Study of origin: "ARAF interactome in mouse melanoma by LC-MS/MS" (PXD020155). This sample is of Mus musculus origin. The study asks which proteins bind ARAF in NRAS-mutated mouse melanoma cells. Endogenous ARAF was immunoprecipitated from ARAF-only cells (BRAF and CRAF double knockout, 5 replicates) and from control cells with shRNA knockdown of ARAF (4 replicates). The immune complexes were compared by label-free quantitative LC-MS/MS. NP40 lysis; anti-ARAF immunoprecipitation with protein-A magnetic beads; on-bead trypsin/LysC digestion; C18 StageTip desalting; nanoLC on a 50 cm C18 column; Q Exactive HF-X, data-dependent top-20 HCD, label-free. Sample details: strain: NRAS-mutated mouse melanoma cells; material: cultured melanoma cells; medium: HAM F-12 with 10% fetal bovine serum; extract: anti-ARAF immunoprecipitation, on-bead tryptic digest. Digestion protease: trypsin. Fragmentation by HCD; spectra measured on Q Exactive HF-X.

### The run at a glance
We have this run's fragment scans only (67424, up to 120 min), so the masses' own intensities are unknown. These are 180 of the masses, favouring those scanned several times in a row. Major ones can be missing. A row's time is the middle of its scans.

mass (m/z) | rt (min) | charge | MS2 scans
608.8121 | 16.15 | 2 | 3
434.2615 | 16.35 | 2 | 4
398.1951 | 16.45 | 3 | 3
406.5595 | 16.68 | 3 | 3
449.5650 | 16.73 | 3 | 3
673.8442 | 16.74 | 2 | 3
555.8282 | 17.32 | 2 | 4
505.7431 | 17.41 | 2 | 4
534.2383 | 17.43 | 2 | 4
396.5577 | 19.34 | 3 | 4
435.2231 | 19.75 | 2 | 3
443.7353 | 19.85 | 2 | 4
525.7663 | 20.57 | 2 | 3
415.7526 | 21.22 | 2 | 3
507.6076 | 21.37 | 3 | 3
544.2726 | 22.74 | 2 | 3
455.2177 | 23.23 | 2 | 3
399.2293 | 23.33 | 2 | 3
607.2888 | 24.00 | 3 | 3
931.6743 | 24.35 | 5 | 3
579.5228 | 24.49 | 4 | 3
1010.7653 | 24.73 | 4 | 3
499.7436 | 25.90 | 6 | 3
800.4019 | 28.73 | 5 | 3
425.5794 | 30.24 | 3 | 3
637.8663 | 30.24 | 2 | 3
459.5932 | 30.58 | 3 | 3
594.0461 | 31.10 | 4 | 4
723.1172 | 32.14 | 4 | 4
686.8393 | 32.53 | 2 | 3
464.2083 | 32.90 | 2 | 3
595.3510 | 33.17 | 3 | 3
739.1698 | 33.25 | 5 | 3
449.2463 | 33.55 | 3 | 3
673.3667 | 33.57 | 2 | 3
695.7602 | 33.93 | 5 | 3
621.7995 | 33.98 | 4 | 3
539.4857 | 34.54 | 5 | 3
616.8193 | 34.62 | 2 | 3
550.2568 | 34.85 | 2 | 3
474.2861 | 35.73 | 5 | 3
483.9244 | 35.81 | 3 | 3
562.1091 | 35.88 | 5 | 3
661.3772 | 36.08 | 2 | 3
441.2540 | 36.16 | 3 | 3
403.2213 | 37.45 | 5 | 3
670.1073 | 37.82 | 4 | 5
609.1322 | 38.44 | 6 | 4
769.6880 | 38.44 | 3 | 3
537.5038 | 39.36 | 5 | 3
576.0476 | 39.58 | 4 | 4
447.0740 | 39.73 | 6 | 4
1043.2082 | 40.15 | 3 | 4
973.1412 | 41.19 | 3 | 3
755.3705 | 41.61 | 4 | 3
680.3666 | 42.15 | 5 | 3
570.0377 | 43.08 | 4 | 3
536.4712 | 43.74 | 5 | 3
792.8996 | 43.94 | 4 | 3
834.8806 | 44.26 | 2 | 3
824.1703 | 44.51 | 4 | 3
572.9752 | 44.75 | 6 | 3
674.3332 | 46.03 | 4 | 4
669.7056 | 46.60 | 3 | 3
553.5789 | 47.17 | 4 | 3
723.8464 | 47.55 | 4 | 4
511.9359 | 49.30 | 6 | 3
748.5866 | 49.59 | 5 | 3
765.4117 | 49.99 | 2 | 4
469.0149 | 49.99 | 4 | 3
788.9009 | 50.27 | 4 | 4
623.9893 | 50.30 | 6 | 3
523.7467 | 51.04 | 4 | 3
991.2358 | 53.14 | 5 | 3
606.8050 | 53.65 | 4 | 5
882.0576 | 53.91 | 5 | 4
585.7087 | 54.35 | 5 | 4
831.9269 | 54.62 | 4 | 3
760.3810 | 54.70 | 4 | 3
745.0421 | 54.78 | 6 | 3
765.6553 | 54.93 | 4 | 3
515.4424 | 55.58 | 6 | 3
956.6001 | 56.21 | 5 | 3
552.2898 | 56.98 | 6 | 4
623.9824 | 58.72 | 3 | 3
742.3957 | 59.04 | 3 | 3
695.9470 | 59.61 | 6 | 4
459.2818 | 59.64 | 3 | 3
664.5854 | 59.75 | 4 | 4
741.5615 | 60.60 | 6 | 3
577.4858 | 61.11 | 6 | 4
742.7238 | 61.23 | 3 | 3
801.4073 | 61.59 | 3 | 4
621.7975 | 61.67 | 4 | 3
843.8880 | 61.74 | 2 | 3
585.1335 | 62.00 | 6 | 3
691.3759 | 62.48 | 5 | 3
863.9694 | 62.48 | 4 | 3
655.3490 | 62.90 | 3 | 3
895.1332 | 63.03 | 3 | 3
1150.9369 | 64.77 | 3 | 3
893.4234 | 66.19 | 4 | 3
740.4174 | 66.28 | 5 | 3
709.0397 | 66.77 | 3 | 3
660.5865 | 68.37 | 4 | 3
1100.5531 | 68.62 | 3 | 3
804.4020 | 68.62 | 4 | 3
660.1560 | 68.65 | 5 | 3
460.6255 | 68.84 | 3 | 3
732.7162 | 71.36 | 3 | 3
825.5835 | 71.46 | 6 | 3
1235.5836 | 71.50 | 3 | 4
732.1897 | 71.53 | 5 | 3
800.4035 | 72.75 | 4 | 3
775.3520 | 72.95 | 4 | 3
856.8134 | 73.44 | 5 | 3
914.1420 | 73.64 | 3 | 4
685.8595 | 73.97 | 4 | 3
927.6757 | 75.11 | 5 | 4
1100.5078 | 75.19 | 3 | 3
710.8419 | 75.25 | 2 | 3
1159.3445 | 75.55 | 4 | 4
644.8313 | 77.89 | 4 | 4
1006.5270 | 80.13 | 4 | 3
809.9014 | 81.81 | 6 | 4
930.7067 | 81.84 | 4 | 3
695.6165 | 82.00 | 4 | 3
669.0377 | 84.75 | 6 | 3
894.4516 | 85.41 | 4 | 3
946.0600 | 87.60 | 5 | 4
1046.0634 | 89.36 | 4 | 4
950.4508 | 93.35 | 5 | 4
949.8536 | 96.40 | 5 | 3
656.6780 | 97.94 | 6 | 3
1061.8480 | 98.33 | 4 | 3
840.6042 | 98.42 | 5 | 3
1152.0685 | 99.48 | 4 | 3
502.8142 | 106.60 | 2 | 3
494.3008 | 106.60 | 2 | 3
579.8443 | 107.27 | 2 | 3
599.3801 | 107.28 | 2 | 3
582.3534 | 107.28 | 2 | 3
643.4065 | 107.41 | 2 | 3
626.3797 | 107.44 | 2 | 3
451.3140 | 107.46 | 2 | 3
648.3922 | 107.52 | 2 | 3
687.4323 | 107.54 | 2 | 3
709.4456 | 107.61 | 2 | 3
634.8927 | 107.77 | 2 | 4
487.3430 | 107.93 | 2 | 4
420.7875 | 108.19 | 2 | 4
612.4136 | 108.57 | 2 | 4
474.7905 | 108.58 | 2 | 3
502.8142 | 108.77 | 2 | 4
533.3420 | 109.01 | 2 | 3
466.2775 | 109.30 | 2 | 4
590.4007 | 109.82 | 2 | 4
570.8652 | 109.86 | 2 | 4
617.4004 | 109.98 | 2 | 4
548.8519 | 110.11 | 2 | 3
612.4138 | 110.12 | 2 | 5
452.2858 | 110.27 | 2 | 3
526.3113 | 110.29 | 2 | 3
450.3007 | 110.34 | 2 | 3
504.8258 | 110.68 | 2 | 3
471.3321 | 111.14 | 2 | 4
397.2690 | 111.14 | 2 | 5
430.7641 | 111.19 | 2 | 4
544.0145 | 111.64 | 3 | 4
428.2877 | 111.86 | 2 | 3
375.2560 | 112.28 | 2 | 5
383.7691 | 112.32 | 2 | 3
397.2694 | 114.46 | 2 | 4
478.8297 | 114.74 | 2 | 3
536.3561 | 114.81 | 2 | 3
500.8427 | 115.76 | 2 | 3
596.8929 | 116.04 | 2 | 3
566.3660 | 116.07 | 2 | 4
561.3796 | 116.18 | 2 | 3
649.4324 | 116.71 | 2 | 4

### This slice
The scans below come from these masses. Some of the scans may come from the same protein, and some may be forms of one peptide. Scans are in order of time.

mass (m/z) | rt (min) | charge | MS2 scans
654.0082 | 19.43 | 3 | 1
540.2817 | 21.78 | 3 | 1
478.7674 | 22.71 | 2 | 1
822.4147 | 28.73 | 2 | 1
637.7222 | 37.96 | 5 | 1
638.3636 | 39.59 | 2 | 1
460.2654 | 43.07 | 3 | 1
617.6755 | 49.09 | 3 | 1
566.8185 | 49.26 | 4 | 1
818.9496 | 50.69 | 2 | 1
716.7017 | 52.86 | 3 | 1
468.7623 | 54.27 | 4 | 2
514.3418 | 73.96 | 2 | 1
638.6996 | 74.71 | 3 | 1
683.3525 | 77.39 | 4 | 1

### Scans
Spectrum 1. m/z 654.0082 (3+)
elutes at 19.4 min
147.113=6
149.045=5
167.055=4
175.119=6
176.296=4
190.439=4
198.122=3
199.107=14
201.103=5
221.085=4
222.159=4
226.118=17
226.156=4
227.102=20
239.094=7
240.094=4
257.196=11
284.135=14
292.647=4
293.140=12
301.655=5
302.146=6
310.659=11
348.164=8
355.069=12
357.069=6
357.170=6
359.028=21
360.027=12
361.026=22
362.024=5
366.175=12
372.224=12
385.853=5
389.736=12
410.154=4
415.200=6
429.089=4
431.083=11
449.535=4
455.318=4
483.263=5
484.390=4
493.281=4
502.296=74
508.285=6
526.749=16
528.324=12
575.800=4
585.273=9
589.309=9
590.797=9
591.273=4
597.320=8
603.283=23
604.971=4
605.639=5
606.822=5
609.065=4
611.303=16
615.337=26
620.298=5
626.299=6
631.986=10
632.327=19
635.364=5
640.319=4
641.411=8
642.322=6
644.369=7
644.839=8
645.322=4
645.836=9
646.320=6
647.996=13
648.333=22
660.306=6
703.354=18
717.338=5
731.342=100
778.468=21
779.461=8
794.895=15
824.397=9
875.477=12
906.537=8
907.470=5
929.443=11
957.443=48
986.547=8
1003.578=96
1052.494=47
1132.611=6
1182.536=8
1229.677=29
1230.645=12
Proposed peptide: SRGGGSTQPEPQHLRPQK (confidence 0.99)
Protein: Kinesin-like protein KIF1C (Kif1c, O35071)
Fragment matches: 147.11 -> y1, 198.12 -> int QP-CO, 199.11 -> int PE-CO, 226.12 -> int QP, 227.10 -> int PE, 284.14 -> b3-NH3, 293.14 -> b7-H2O 2+, 302.15 -> b7 2+, 357.17 -> b8-H2O 2+, 366.18 -> b8 2+, 372.22 -> y3, 389.74 -> y6 2+, 415.20 -> b5, 502.30 -> y8 2+, 528.32 -> y4, 585.27 -> b7-H2O, 603.28 -> b7, 606.82 -> y10-NH3 2+, 615.34 -> y10 2+, 641.41 -> y5, 648.00 -> p-H2O 3+, 648.33 -> p-NH3 3+, 660.31 -> b13 2+, 731.34 -> b8, 778.47 -> y6, 794.90 -> b15 2+, 906.54 -> y7, 907.47 -> b17 2+, 929.44 -> a10, 957.44 -> b10, 986.55 -> y8-NH3, 1003.58 -> y8, 1132.61 -> y9, 1182.54 -> b12, 1229.68 -> y10

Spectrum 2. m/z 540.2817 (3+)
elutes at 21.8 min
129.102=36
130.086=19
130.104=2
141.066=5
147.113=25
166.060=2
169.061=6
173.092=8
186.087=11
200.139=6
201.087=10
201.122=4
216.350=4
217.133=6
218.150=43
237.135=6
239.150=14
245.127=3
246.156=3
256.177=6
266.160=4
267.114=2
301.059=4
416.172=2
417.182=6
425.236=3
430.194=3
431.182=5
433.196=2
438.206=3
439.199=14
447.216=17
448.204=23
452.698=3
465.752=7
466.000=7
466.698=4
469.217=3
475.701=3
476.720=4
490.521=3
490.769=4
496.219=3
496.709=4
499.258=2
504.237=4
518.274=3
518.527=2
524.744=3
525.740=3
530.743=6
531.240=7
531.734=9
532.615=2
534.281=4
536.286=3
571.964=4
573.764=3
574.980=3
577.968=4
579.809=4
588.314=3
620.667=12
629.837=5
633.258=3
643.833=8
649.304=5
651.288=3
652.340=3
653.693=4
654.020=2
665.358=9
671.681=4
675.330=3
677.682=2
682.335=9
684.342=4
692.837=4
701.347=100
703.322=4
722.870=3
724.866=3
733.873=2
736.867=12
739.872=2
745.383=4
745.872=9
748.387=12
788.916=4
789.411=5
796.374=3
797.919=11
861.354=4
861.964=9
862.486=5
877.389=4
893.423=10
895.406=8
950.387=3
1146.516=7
Proposed peptide: VRPFNARETSQDAK (confidence 0.99)
Protein: Kinesin-like protein KIF1C (Kif1c, O35071)
Fragment matches: 129.10 -> y1-H2O, 130.09 -> y1-NH3, 130.10 -> y1-H2O isotope, 147.11 -> y1, 200.14 -> y2-H2O, 201.12 -> y2-NH3, 218.15 -> y2, 239.15 -> b2-NH3, 256.18 -> b2, 531.24 -> y5-NH3, 534.28 -> p-H2O 3+, 536.29 -> b9 2+, 579.81 -> b10 2+, 643.83 -> b11 2+, 682.34 -> y12 2+, 692.84 -> b12-NH3 2+, 701.35 -> b12 2+, 736.87 -> b13 2+

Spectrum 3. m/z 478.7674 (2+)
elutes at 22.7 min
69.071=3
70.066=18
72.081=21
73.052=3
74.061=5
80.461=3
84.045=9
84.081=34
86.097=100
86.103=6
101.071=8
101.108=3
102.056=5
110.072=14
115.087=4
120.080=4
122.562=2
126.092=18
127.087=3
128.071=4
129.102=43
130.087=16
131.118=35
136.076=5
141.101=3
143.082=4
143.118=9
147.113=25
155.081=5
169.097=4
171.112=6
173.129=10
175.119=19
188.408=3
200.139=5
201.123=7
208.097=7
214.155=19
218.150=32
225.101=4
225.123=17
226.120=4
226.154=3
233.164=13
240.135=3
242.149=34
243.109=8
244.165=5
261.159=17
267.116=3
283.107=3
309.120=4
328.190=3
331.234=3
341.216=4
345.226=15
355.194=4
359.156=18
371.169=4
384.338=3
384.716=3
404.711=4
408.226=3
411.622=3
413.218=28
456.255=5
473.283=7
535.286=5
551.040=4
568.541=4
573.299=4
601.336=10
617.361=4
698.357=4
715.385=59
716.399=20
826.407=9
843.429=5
Proposed peptide: IQNGAQGIR (confidence 0.99)
Protein: Heterogeneous nuclear ribonucleoprotein H (Hnrnph1, O35737)
Fragment matches: 84.05 -> imm(Q-NH3), 86.10 -> imm(L/I), 101.07 -> imm(Q), 175.12 -> y1, 214.16 -> a2, 225.12 -> b2-NH3, 242.15 -> b2, 243.11 -> int NGA, 345.23 -> y3, 371.17 -> int QNGA, 413.22 -> b4, 456.26 -> y4-NH3, 473.28 -> y4, 601.34 -> y6, 698.36 -> y7-NH3, 715.39 -> y7, 826.41 -> y8-NH3, 843.43 -> y8

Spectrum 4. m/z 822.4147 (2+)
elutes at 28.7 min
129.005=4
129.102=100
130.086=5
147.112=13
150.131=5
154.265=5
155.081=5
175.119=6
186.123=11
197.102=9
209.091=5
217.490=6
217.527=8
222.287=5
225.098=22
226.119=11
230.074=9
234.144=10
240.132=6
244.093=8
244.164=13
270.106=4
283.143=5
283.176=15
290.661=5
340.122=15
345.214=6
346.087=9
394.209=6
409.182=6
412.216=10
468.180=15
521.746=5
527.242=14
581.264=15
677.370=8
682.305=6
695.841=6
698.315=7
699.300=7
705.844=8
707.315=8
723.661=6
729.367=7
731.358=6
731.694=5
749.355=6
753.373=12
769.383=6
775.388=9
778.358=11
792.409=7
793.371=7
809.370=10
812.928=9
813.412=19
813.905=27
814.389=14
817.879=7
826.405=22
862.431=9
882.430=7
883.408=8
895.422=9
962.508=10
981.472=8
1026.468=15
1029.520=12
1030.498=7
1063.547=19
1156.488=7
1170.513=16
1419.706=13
Proposed peptide: SHDQLTGLDSEKVSK (confidence 0.99)
Protein: Kinesin-like protein KIF1C (Kif1c, O35071)
Fragment matches: 129.10 -> y1-H2O, 130.09 -> y1-NH3, 147.11 -> y1, 197.10 -> a2, 225.10 -> b2, 234.14 -> y2, 340.12 -> b3, 468.18 -> b4, 581.26 -> b5, 677.37 -> y6, 682.31 -> b6, 705.84 -> b13 2+, 749.36 -> b14 2+, 775.39 -> y7-NH3, 792.41 -> y7, 813.41 -> p-H2O 2+, 813.91 -> p-NH3 2+, 962.51 -> y9, 1063.55 -> y10, 1419.71 -> y13

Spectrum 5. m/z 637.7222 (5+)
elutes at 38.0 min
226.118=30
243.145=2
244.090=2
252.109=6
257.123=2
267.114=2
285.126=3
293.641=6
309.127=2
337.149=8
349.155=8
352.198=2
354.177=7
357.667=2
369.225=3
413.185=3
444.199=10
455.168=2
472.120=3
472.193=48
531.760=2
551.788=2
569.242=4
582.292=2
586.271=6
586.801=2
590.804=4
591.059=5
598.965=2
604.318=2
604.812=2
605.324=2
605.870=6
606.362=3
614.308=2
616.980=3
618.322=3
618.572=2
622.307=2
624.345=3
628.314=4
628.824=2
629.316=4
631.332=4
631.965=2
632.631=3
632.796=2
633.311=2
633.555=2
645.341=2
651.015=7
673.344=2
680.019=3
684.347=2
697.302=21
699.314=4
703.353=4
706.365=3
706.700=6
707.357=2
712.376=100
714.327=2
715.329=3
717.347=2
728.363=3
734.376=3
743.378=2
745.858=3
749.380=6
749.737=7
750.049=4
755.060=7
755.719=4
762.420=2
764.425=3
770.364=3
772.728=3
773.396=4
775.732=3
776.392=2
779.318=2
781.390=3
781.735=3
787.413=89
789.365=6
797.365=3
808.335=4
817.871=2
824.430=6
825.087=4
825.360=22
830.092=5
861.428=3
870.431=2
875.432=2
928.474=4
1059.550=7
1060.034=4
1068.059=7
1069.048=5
Proposed peptide: HNGYPQQPQPSPAQRPGPRYPPYTTPPR (confidence 0.99)
Protein: Kinesin-like protein KIF1C (Kif1c, O35071)
Fragment matches: 226.12 -> int PQ, 252.11 -> b2, 257.12 -> int QQ, 285.13 -> b5 2+, 309.13 -> b3, 349.16 -> b6 2+, 352.20 -> y3-NH3, 354.18 -> int PQQ, 369.23 -> y3, 413.19 -> b7 2+, 444.20 -> a4, 455.17 -> b4-NH3, 472.19 -> b4, 569.24 -> b5, 651.02 -> y17 3+, 680.02 -> y18 3+, 697.30 -> b6, 712.38 -> y19 3+, 717.35 -> y6-NH3, 734.38 -> y6, 755.06 -> y20 3+, 787.41 -> y21 3+, 797.37 -> a7, 808.34 -> b7-NH3, 825.36 -> b7, 830.09 -> y22 3+, 928.47 -> y8, 1059.55 -> y19-NH3 2+, 1068.06 -> y19 2+

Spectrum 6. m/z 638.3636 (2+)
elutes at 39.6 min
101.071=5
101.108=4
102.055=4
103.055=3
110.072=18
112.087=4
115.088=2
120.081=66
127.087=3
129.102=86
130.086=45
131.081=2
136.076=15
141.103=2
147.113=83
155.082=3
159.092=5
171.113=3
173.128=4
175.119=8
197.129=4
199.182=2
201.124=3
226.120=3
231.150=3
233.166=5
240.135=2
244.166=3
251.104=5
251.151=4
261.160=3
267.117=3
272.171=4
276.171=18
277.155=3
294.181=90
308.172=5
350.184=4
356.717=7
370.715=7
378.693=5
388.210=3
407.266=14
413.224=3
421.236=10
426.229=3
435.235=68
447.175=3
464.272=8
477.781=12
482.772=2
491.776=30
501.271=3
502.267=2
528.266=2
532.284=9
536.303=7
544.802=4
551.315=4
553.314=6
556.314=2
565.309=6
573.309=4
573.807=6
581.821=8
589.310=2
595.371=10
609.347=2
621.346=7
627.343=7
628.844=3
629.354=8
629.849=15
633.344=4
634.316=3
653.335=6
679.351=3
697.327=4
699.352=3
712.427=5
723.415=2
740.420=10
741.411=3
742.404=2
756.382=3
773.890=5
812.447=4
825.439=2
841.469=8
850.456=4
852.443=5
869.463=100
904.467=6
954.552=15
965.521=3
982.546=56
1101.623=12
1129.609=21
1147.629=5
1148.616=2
Proposed peptide: IGHRYIEIFK (confidence 0.99)
Protein: Heterogeneous nuclear ribonucleoprotein H (Hnrnph1, O35737) (or a close relative)
Fragment matches: 101.11 -> imm(K), 102.06 -> imm(E), 110.07 -> imm(H), 112.09 -> imm(R-NH3), 120.08 -> imm(F), 129.10 -> y1-H2O, 130.09 -> y1-NH3, 136.08 -> imm(Y), 147.11 -> y1, 171.11 -> b2, 233.17 -> int IF-CO, 261.16 -> int IF, 276.17 -> y2-H2O, 277.16 -> y2-NH3, 294.18 -> y2, 308.17 -> b3, 370.72 -> b6 2+, 407.27 -> y3, 426.23 -> b7-H2O 2+, 435.24 -> b7 2+, 464.27 -> b4, 482.77 -> b8-H2O 2+, 491.78 -> b8 2+, 536.30 -> y4, 544.80 -> y8-NH3 2+, 553.31 -> y8 2+, 565.31 -> b9 2+, 573.31 -> y9-NH3 2+, 573.81 -> y9-NH3 2+ isotope, 581.82 -> y9 2+, 629.35 -> p-H2O 2+, 629.85 -> p-NH3 2+, 712.43 -> a6, 740.42 -> b6, 812.45 -> y6, 841.47 -> a7, 852.44 -> b7-NH3, 869.46 -> b7, 954.55 -> a8, 965.52 -> b8-NH3, 982.55 -> b8, 1101.62 -> a9, 1129.61 -> b9

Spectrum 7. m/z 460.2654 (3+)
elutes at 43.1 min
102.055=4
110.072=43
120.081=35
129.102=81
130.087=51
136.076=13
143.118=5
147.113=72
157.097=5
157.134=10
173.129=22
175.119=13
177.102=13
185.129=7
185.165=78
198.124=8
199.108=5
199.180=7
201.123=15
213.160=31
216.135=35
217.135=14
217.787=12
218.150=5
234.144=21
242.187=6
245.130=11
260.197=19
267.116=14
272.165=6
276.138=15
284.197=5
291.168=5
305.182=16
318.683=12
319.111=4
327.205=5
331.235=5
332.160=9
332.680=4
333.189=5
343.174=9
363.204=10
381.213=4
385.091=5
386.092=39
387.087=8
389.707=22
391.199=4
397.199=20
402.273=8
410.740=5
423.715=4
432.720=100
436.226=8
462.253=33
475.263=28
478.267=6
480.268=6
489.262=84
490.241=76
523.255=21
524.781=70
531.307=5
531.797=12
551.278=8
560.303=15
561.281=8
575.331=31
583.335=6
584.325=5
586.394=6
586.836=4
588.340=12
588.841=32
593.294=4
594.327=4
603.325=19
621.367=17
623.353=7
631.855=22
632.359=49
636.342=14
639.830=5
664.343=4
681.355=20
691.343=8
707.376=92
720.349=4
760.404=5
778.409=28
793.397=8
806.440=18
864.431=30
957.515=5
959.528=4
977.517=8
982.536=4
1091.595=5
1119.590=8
Proposed peptide: HGRAEIEALAALK (confidence 0.99)
Protein: Kinesin-like protein KIF1C (Kif1c, O35071)
Fragment matches: 102.06 -> imm(E), 110.07 -> imm(H), 129.10 -> y1-H2O, 130.09 -> y1-NH3, 147.11 -> y1, 242.19 -> y2-H2O, 260.20 -> y2, 276.14 -> b5 2+, 327.21 -> int ALAA, 331.24 -> y3, 332.68 -> b6 2+, 397.20 -> b7 2+, 402.27 -> y4, 423.72 -> b8-H2O 2+, 432.72 -> b8 2+, 489.26 -> b9 2+, 524.78 -> b10 2+, 560.30 -> b11 2+, 586.39 -> y6, 621.37 -> y12 2+, 793.40 -> b7, 864.43 -> b8, 977.52 -> b9, 1091.60 -> a11, 1119.59 -> b11

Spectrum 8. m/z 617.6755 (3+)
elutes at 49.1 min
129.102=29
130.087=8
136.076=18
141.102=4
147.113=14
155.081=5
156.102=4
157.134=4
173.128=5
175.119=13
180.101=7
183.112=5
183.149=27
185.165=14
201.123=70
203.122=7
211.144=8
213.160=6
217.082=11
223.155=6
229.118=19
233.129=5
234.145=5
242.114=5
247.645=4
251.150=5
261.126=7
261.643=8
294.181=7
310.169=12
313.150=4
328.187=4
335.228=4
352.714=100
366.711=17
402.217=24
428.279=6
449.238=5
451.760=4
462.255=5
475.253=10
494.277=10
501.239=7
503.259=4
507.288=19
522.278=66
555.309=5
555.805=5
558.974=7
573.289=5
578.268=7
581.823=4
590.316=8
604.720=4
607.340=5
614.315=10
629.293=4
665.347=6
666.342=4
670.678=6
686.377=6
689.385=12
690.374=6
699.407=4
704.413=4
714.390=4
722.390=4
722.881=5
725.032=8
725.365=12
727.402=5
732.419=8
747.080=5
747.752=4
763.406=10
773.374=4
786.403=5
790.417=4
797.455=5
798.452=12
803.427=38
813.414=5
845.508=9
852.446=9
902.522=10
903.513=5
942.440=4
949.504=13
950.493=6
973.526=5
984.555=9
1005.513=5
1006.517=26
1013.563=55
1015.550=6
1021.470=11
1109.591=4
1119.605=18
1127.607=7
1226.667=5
Proposed peptide: VREHPILGPYVQDLSK (confidence 0.99)
Protein: Kinesin-like protein KIF1C (Kif1c, O35071)
Fragment matches: 129.10 -> y1-H2O, 130.09 -> y1-NH3, 136.08 -> imm(Y), 147.11 -> y1, 234.15 -> y2, 261.64 -> b4 2+, 310.17 -> b5 2+, 366.71 -> b6 2+, 451.76 -> b8 2+, 462.26 -> y4, 475.25 -> y8 2+, 522.28 -> b4, 573.29 -> y5-NH3, 581.82 -> b10 2+, 590.32 -> y5, 686.38 -> b12-H2O 2+, 689.39 -> y6, 732.42 -> b6, 845.51 -> b7, 852.45 -> y7, 902.52 -> b8, 949.50 -> y8, 1006.52 -> y9, 1119.61 -> y10

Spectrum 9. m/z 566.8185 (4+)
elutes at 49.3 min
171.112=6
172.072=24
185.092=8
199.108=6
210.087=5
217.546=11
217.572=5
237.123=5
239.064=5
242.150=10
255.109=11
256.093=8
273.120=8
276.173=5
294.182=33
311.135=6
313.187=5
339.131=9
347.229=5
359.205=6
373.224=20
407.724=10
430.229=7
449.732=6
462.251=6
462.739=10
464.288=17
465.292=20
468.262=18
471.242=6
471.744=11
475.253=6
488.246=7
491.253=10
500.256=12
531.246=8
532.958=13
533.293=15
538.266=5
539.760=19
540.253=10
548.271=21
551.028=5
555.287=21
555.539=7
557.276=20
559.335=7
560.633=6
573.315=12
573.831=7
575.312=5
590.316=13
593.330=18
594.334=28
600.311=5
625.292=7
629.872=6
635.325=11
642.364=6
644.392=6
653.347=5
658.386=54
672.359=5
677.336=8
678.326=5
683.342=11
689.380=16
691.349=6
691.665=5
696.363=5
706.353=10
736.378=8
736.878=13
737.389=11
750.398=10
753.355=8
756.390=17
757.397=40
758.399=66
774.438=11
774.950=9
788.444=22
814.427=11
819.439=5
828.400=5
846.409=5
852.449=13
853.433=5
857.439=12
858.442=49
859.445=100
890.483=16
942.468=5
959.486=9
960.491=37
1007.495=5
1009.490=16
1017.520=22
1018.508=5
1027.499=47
Compared with scan 8, this peptide measures about 413.24 Da heavier. Recurring here: scan 8's y4, y5, y6, y7 and y8 2+. Moved by the same mass, divided by the ion's charge: scan 8's b4 2+ to 468.26 (b8 2+ here), b8 2+ to 658.39 (b12 2+ here), b10 2+ to 788.44 (b14 2+ here).
Proposed peptide: GSLRVREHPILGPYVQDLSK (confidence 0.90)
Protein: Kinesin-like protein KIF1C (Kif1c, O35071)
Fragment matches: 347.23 -> y3, 462.25 -> y4, 468.26 -> b8 2+, 475.25 -> y8 2+, 590.32 -> y5, 629.87 -> b11 2+, 658.39 -> b12 2+, 672.36 -> y6-NH3, 689.38 -> y6, 788.44 -> b14 2+, 852.45 -> y7
Probable second peptide in the scan: NGTTYEGIFK, 2+, precursor 565.28. Ions: 172.07 -> b2, 273.12 -> b3, 294.18 -> y2, 464.29 -> y4, 593.33 -> y5, 756.39 -> y6, 857.44 -> y7

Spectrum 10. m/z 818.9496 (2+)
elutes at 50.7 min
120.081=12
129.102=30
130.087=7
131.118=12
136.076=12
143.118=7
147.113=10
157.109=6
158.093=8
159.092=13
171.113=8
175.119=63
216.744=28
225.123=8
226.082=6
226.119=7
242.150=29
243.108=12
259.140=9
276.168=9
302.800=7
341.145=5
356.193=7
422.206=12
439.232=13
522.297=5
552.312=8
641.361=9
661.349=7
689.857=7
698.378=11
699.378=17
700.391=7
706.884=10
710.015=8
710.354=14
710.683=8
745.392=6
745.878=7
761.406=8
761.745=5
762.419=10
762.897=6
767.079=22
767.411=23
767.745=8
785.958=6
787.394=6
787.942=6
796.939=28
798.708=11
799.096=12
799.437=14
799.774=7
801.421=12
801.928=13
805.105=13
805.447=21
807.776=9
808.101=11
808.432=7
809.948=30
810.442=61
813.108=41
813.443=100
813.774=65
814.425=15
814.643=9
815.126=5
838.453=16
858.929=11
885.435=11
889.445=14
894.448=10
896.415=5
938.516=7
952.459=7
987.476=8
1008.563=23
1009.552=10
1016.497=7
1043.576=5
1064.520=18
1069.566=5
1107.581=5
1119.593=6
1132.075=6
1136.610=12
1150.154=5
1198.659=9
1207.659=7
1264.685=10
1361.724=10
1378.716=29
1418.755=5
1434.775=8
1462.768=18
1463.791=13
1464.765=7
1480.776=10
Proposed peptide: IQNGAQGIRFIYTR (confidence 0.99)
Protein: Heterogeneous nuclear ribonucleoprotein H (Hnrnph1, O35737)
Fragment matches: 120.08 -> imm(F), 136.08 -> imm(Y), 157.11 -> y1-H2O, 158.09 -> y1-NH3, 175.12 -> y1, 225.12 -> b2-NH3, 242.15 -> b2, 243.11 -> int NGA, 259.14 -> y2-NH3, 276.17 -> y2, 356.19 -> b3, 422.21 -> y3-NH3, 439.23 -> y3, 552.31 -> y4, 641.36 -> y11 2+, 689.86 -> y12-NH3 2+, 698.38 -> y12 2+, 699.38 -> y5, 762.42 -> y13 2+, 809.95 -> p-H2O 2+, 810.44 -> p-NH3 2+, 838.45 -> y6-NH3, 938.52 -> b9, 1008.56 -> y8-NH3, 1136.61 -> y9-NH3, 1198.66 -> b11, 1207.66 -> y10-NH3, 1264.69 -> y11-NH3, 1361.72 -> b12, 1378.72 -> y12-NH3, 1462.77 -> b13

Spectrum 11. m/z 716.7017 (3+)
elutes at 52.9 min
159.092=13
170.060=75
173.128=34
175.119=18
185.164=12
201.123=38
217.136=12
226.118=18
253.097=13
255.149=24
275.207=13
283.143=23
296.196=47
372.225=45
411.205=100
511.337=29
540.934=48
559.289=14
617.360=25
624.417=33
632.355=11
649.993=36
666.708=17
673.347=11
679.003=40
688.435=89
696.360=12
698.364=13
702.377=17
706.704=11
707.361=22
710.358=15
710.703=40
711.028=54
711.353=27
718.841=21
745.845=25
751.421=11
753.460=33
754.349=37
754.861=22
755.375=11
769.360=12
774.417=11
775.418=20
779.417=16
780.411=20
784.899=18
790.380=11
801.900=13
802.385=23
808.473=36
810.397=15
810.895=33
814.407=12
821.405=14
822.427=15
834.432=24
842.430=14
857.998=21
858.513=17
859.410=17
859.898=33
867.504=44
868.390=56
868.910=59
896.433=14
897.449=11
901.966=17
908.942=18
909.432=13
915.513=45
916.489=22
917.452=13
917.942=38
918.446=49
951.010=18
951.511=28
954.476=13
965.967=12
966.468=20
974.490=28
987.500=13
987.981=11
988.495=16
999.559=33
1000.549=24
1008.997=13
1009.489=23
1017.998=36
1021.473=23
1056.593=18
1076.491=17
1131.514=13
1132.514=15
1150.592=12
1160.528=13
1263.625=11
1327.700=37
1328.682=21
Proposed peptide: ISLVDLAGSERADSSGARGMR (confidence 0.90)
Protein: Kinesin-like protein KIF1C (Kif1c, O35071)
Fragment matches: 173.13 -> a2, 175.12 -> y1, 201.12 -> b2, 296.20 -> b3-H2O, 411.21 -> y8 2+, 649.99 -> y19 3+, 679.00 -> y20 3+, 710.70 -> p-H2O 3+, 711.03 -> p-NH3 3+, 718.84 -> y14 2+, 745.85 -> y15-NH3 2+, 751.42 -> b8-H2O, 754.35 -> y15 2+, 801.90 -> y16-H2O 2+, 802.39 -> y16-NH3 2+, 810.90 -> y16 2+, 821.41 -> y8, 859.41 -> y17-H2O 2+, 859.90 -> y17-NH3 2+, 908.94 -> y18-H2O 2+, 909.43 -> y18-NH3 2+, 917.94 -> y18 2+, 918.45 -> y18 2+ isotope, 965.97 -> y19-NH3 2+, 966.47 -> y19-NH3 2+ isotope, 974.49 -> y19 2+, 987.50 -> b20 2+, 1009.00 -> y20-H2O 2+, 1009.49 -> y20-NH3 2+, 1018.00 -> y20 2+, 1327.70 -> b13

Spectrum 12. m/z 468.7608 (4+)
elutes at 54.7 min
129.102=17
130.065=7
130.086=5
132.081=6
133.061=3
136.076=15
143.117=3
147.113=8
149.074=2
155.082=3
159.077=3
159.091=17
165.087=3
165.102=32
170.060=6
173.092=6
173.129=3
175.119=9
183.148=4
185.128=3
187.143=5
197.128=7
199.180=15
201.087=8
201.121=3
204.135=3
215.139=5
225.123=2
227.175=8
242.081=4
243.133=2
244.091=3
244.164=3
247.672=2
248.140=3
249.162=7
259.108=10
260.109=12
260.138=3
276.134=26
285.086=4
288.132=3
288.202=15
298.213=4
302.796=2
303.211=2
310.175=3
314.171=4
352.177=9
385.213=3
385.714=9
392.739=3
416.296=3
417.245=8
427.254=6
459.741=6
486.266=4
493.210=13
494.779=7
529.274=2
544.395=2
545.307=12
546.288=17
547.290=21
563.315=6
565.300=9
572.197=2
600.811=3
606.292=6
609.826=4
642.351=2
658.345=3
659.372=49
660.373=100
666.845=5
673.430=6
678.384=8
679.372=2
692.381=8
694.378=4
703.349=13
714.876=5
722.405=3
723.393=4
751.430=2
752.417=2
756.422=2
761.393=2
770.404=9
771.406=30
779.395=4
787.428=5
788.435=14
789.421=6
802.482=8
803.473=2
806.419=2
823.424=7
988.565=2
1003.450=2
Proposed peptide: IIAELNETWEEKLRK (confidence 0.99)
Protein: Kinesin-like protein KIF1C (Kif1c, O35071) (or a close relative)
Fragment matches: 129.10 -> y1-H2O, 130.09 -> y1-NH3, 147.11 -> y1, 159.09 -> imm(W), 199.18 -> a2, 227.18 -> b2, 298.21 -> b3, 303.21 -> y2, 392.74 -> y6-H2O 2+, 416.30 -> y3, 427.25 -> b4, 486.27 -> y7-NH3 2+, 494.78 -> y7 2+, 544.40 -> y4, 545.31 -> y8 2+, 600.81 -> y9-H2O 2+, 609.83 -> y9 2+, 658.35 -> y10-NH3 2+, 666.85 -> y10 2+, 673.43 -> y5, 714.88 -> y11-NH3 2+, 723.39 -> y11 2+, 779.40 -> y12-NH3 2+, 802.48 -> y6, 823.42 -> y13 2+, 988.57 -> y7

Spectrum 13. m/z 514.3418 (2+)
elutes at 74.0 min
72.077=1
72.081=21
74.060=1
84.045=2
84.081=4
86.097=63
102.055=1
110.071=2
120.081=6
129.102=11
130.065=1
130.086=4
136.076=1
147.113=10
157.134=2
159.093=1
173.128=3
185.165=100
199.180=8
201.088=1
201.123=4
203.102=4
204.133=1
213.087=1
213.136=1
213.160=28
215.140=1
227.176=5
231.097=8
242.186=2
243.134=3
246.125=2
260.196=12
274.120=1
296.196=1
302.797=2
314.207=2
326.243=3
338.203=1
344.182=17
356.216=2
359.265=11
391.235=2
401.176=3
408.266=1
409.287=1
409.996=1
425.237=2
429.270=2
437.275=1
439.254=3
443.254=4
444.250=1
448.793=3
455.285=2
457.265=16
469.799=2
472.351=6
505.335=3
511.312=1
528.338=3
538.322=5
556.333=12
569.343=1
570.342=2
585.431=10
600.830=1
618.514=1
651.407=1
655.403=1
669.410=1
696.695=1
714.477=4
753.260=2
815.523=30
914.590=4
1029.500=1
Proposed peptide: LVTELLVLK (confidence 0.99)
Protein: a variant or close relative of Kinesin-like protein KIF1C (Kif1c, O35071)
Fragment matches: 72.08 -> imm(V), 74.06 -> imm(T), 84.05 -> imm(E-H2O), 84.08 -> imm(K-NH3), 86.10 -> imm(L/I), 102.06 -> imm(E), 129.10 -> y1-H2O, 130.09 -> y1-NH3, 147.11 -> y1, 173.13 -> int VT-CO, 185.17 -> a2, 199.18 -> int LL-CO, 201.12 -> int VT, 203.10 -> int TE-CO, 213.09 -> int TE-H2O, 213.16 -> b2, 215.14 -> int EL-CO, 227.18 -> int LL, 231.10 -> int TE, 242.19 -> y2-H2O, 243.13 -> int EL, 260.20 -> y2, 296.20 -> b3-H2O, 314.21 -> b3, 326.24 -> int LLV, 344.18 -> int TEL, 356.22 -> int ELL, 359.27 -> y3, 408.27 -> y7 2+, 425.24 -> b4-H2O, 443.25 -> b4, 448.79 -> y8-H2O 2+, 455.29 -> int ELLV, 457.27 -> int TELL, 472.35 -> y4, 505.34 -> p-H2O 2+, 528.34 -> a5, 538.32 -> b5-H2O, 556.33 -> b5, 585.43 -> y5, 651.41 -> b6-H2O, 714.48 -> y6, 815.52 -> y7, 914.59 -> y8

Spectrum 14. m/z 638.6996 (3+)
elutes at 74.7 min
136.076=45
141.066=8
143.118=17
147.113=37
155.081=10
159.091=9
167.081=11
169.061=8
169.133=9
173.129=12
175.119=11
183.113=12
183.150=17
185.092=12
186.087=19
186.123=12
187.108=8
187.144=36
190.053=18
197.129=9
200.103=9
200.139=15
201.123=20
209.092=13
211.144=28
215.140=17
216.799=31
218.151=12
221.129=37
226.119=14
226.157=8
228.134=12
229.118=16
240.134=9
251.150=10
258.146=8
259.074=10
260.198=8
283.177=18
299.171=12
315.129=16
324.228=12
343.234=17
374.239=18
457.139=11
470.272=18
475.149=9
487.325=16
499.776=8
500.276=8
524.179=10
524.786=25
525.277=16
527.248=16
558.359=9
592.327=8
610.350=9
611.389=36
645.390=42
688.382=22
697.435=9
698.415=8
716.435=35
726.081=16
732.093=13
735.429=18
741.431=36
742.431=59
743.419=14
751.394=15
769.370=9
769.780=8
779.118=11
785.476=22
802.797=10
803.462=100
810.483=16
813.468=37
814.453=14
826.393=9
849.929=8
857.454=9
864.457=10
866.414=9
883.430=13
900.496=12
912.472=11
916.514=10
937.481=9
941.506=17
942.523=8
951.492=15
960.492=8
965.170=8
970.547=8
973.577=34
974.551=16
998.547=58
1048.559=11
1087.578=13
Proposed peptide: LRDLLMAQGLSASALGGLK (confidence 0.99)
Protein: Kinesin-like protein KIF1C (Kif1c, O35071)
Fragment matches: 147.11 -> y1, 228.13 -> int LGG, 240.13 -> int GLS-H2O, 258.15 -> int GLS, 260.20 -> y2, 299.17 -> int QGL, 374.24 -> y4, 487.33 -> y5, 499.78 -> b9 2+, 500.28 -> b9 2+ isotope, 558.36 -> y6, 611.39 -> b5, 645.39 -> y7, 698.42 -> y8-H2O, 716.44 -> y8, 742.43 -> b6, 785.48 -> a7, 803.46 -> y9, 813.47 -> b7, 970.55 -> a9, 973.58 -> y11, 998.55 -> b9

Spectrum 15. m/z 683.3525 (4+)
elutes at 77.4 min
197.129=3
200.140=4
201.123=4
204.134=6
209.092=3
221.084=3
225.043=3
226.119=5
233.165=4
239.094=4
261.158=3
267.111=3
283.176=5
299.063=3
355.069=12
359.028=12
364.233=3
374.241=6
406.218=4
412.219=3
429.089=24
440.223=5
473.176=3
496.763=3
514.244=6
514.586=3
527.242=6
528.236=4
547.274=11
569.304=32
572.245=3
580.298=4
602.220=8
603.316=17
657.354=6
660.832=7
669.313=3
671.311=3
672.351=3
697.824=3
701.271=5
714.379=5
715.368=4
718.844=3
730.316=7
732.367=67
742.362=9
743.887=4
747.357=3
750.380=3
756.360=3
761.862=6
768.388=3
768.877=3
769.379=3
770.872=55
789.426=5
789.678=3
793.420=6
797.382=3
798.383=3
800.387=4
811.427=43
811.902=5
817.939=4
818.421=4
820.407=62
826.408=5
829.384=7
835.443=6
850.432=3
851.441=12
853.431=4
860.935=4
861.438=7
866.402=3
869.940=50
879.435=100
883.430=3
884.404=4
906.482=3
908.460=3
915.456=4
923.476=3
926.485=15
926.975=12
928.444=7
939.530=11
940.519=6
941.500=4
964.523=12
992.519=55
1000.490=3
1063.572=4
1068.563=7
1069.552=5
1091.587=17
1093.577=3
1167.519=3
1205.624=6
Proposed peptide: unidentified

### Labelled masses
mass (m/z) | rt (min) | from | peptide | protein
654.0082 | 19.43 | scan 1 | SRGGGSTQPEPQHLRPQK | Kif1c
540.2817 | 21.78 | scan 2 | VRPFNARETSQDAK | Kif1c
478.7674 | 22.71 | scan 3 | IQNGAQGIR | Hnrnph1
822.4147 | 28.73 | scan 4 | SHDQLTGLDSEKVSK | Kif1c
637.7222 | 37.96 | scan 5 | HNGYPQQPQPSPAQRPGPRYPPYTTPPR | Kif1c
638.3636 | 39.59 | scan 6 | IGHRYIEIFK | Hnrnph1 (or a close relative)
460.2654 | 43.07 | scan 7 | HGRAEIEALAALK | Kif1c
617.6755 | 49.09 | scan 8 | VREHPILGPYVQDLSK | Kif1c
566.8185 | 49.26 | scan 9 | GSLRVREHPILGPYVQDLSK | Kif1c
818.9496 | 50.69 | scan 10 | IQNGAQGIRFIYTR | Hnrnph1
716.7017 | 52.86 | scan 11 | ISLVDLAGSERADSSGARGMR | Kif1c
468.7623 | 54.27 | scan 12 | IIAELNETWEEKLRK | Kif1c (or a close relative)
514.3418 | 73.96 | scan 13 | LVTELLVLK | a variant or close relative of Kif1c
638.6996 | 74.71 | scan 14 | LRDLLMAQGLSASALGGLK | Kif1c
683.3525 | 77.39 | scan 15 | no label | -

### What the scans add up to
- Scans 1, 2, 4, 5, 7, 8, 9, 11, 12, 13 and 14: 11 peptides of Kinesin-like protein KIF1C (Kif1c, O35071) or of its close relatives.
- Scans 3, 6 and 10: 3 peptides of Heterogeneous nuclear ribonucleoprotein H (Hnrnph1, O35737). These scans cover residues 36-49 and 176-185 of its 449 residues. 1 of the peptides could also come from a close relative.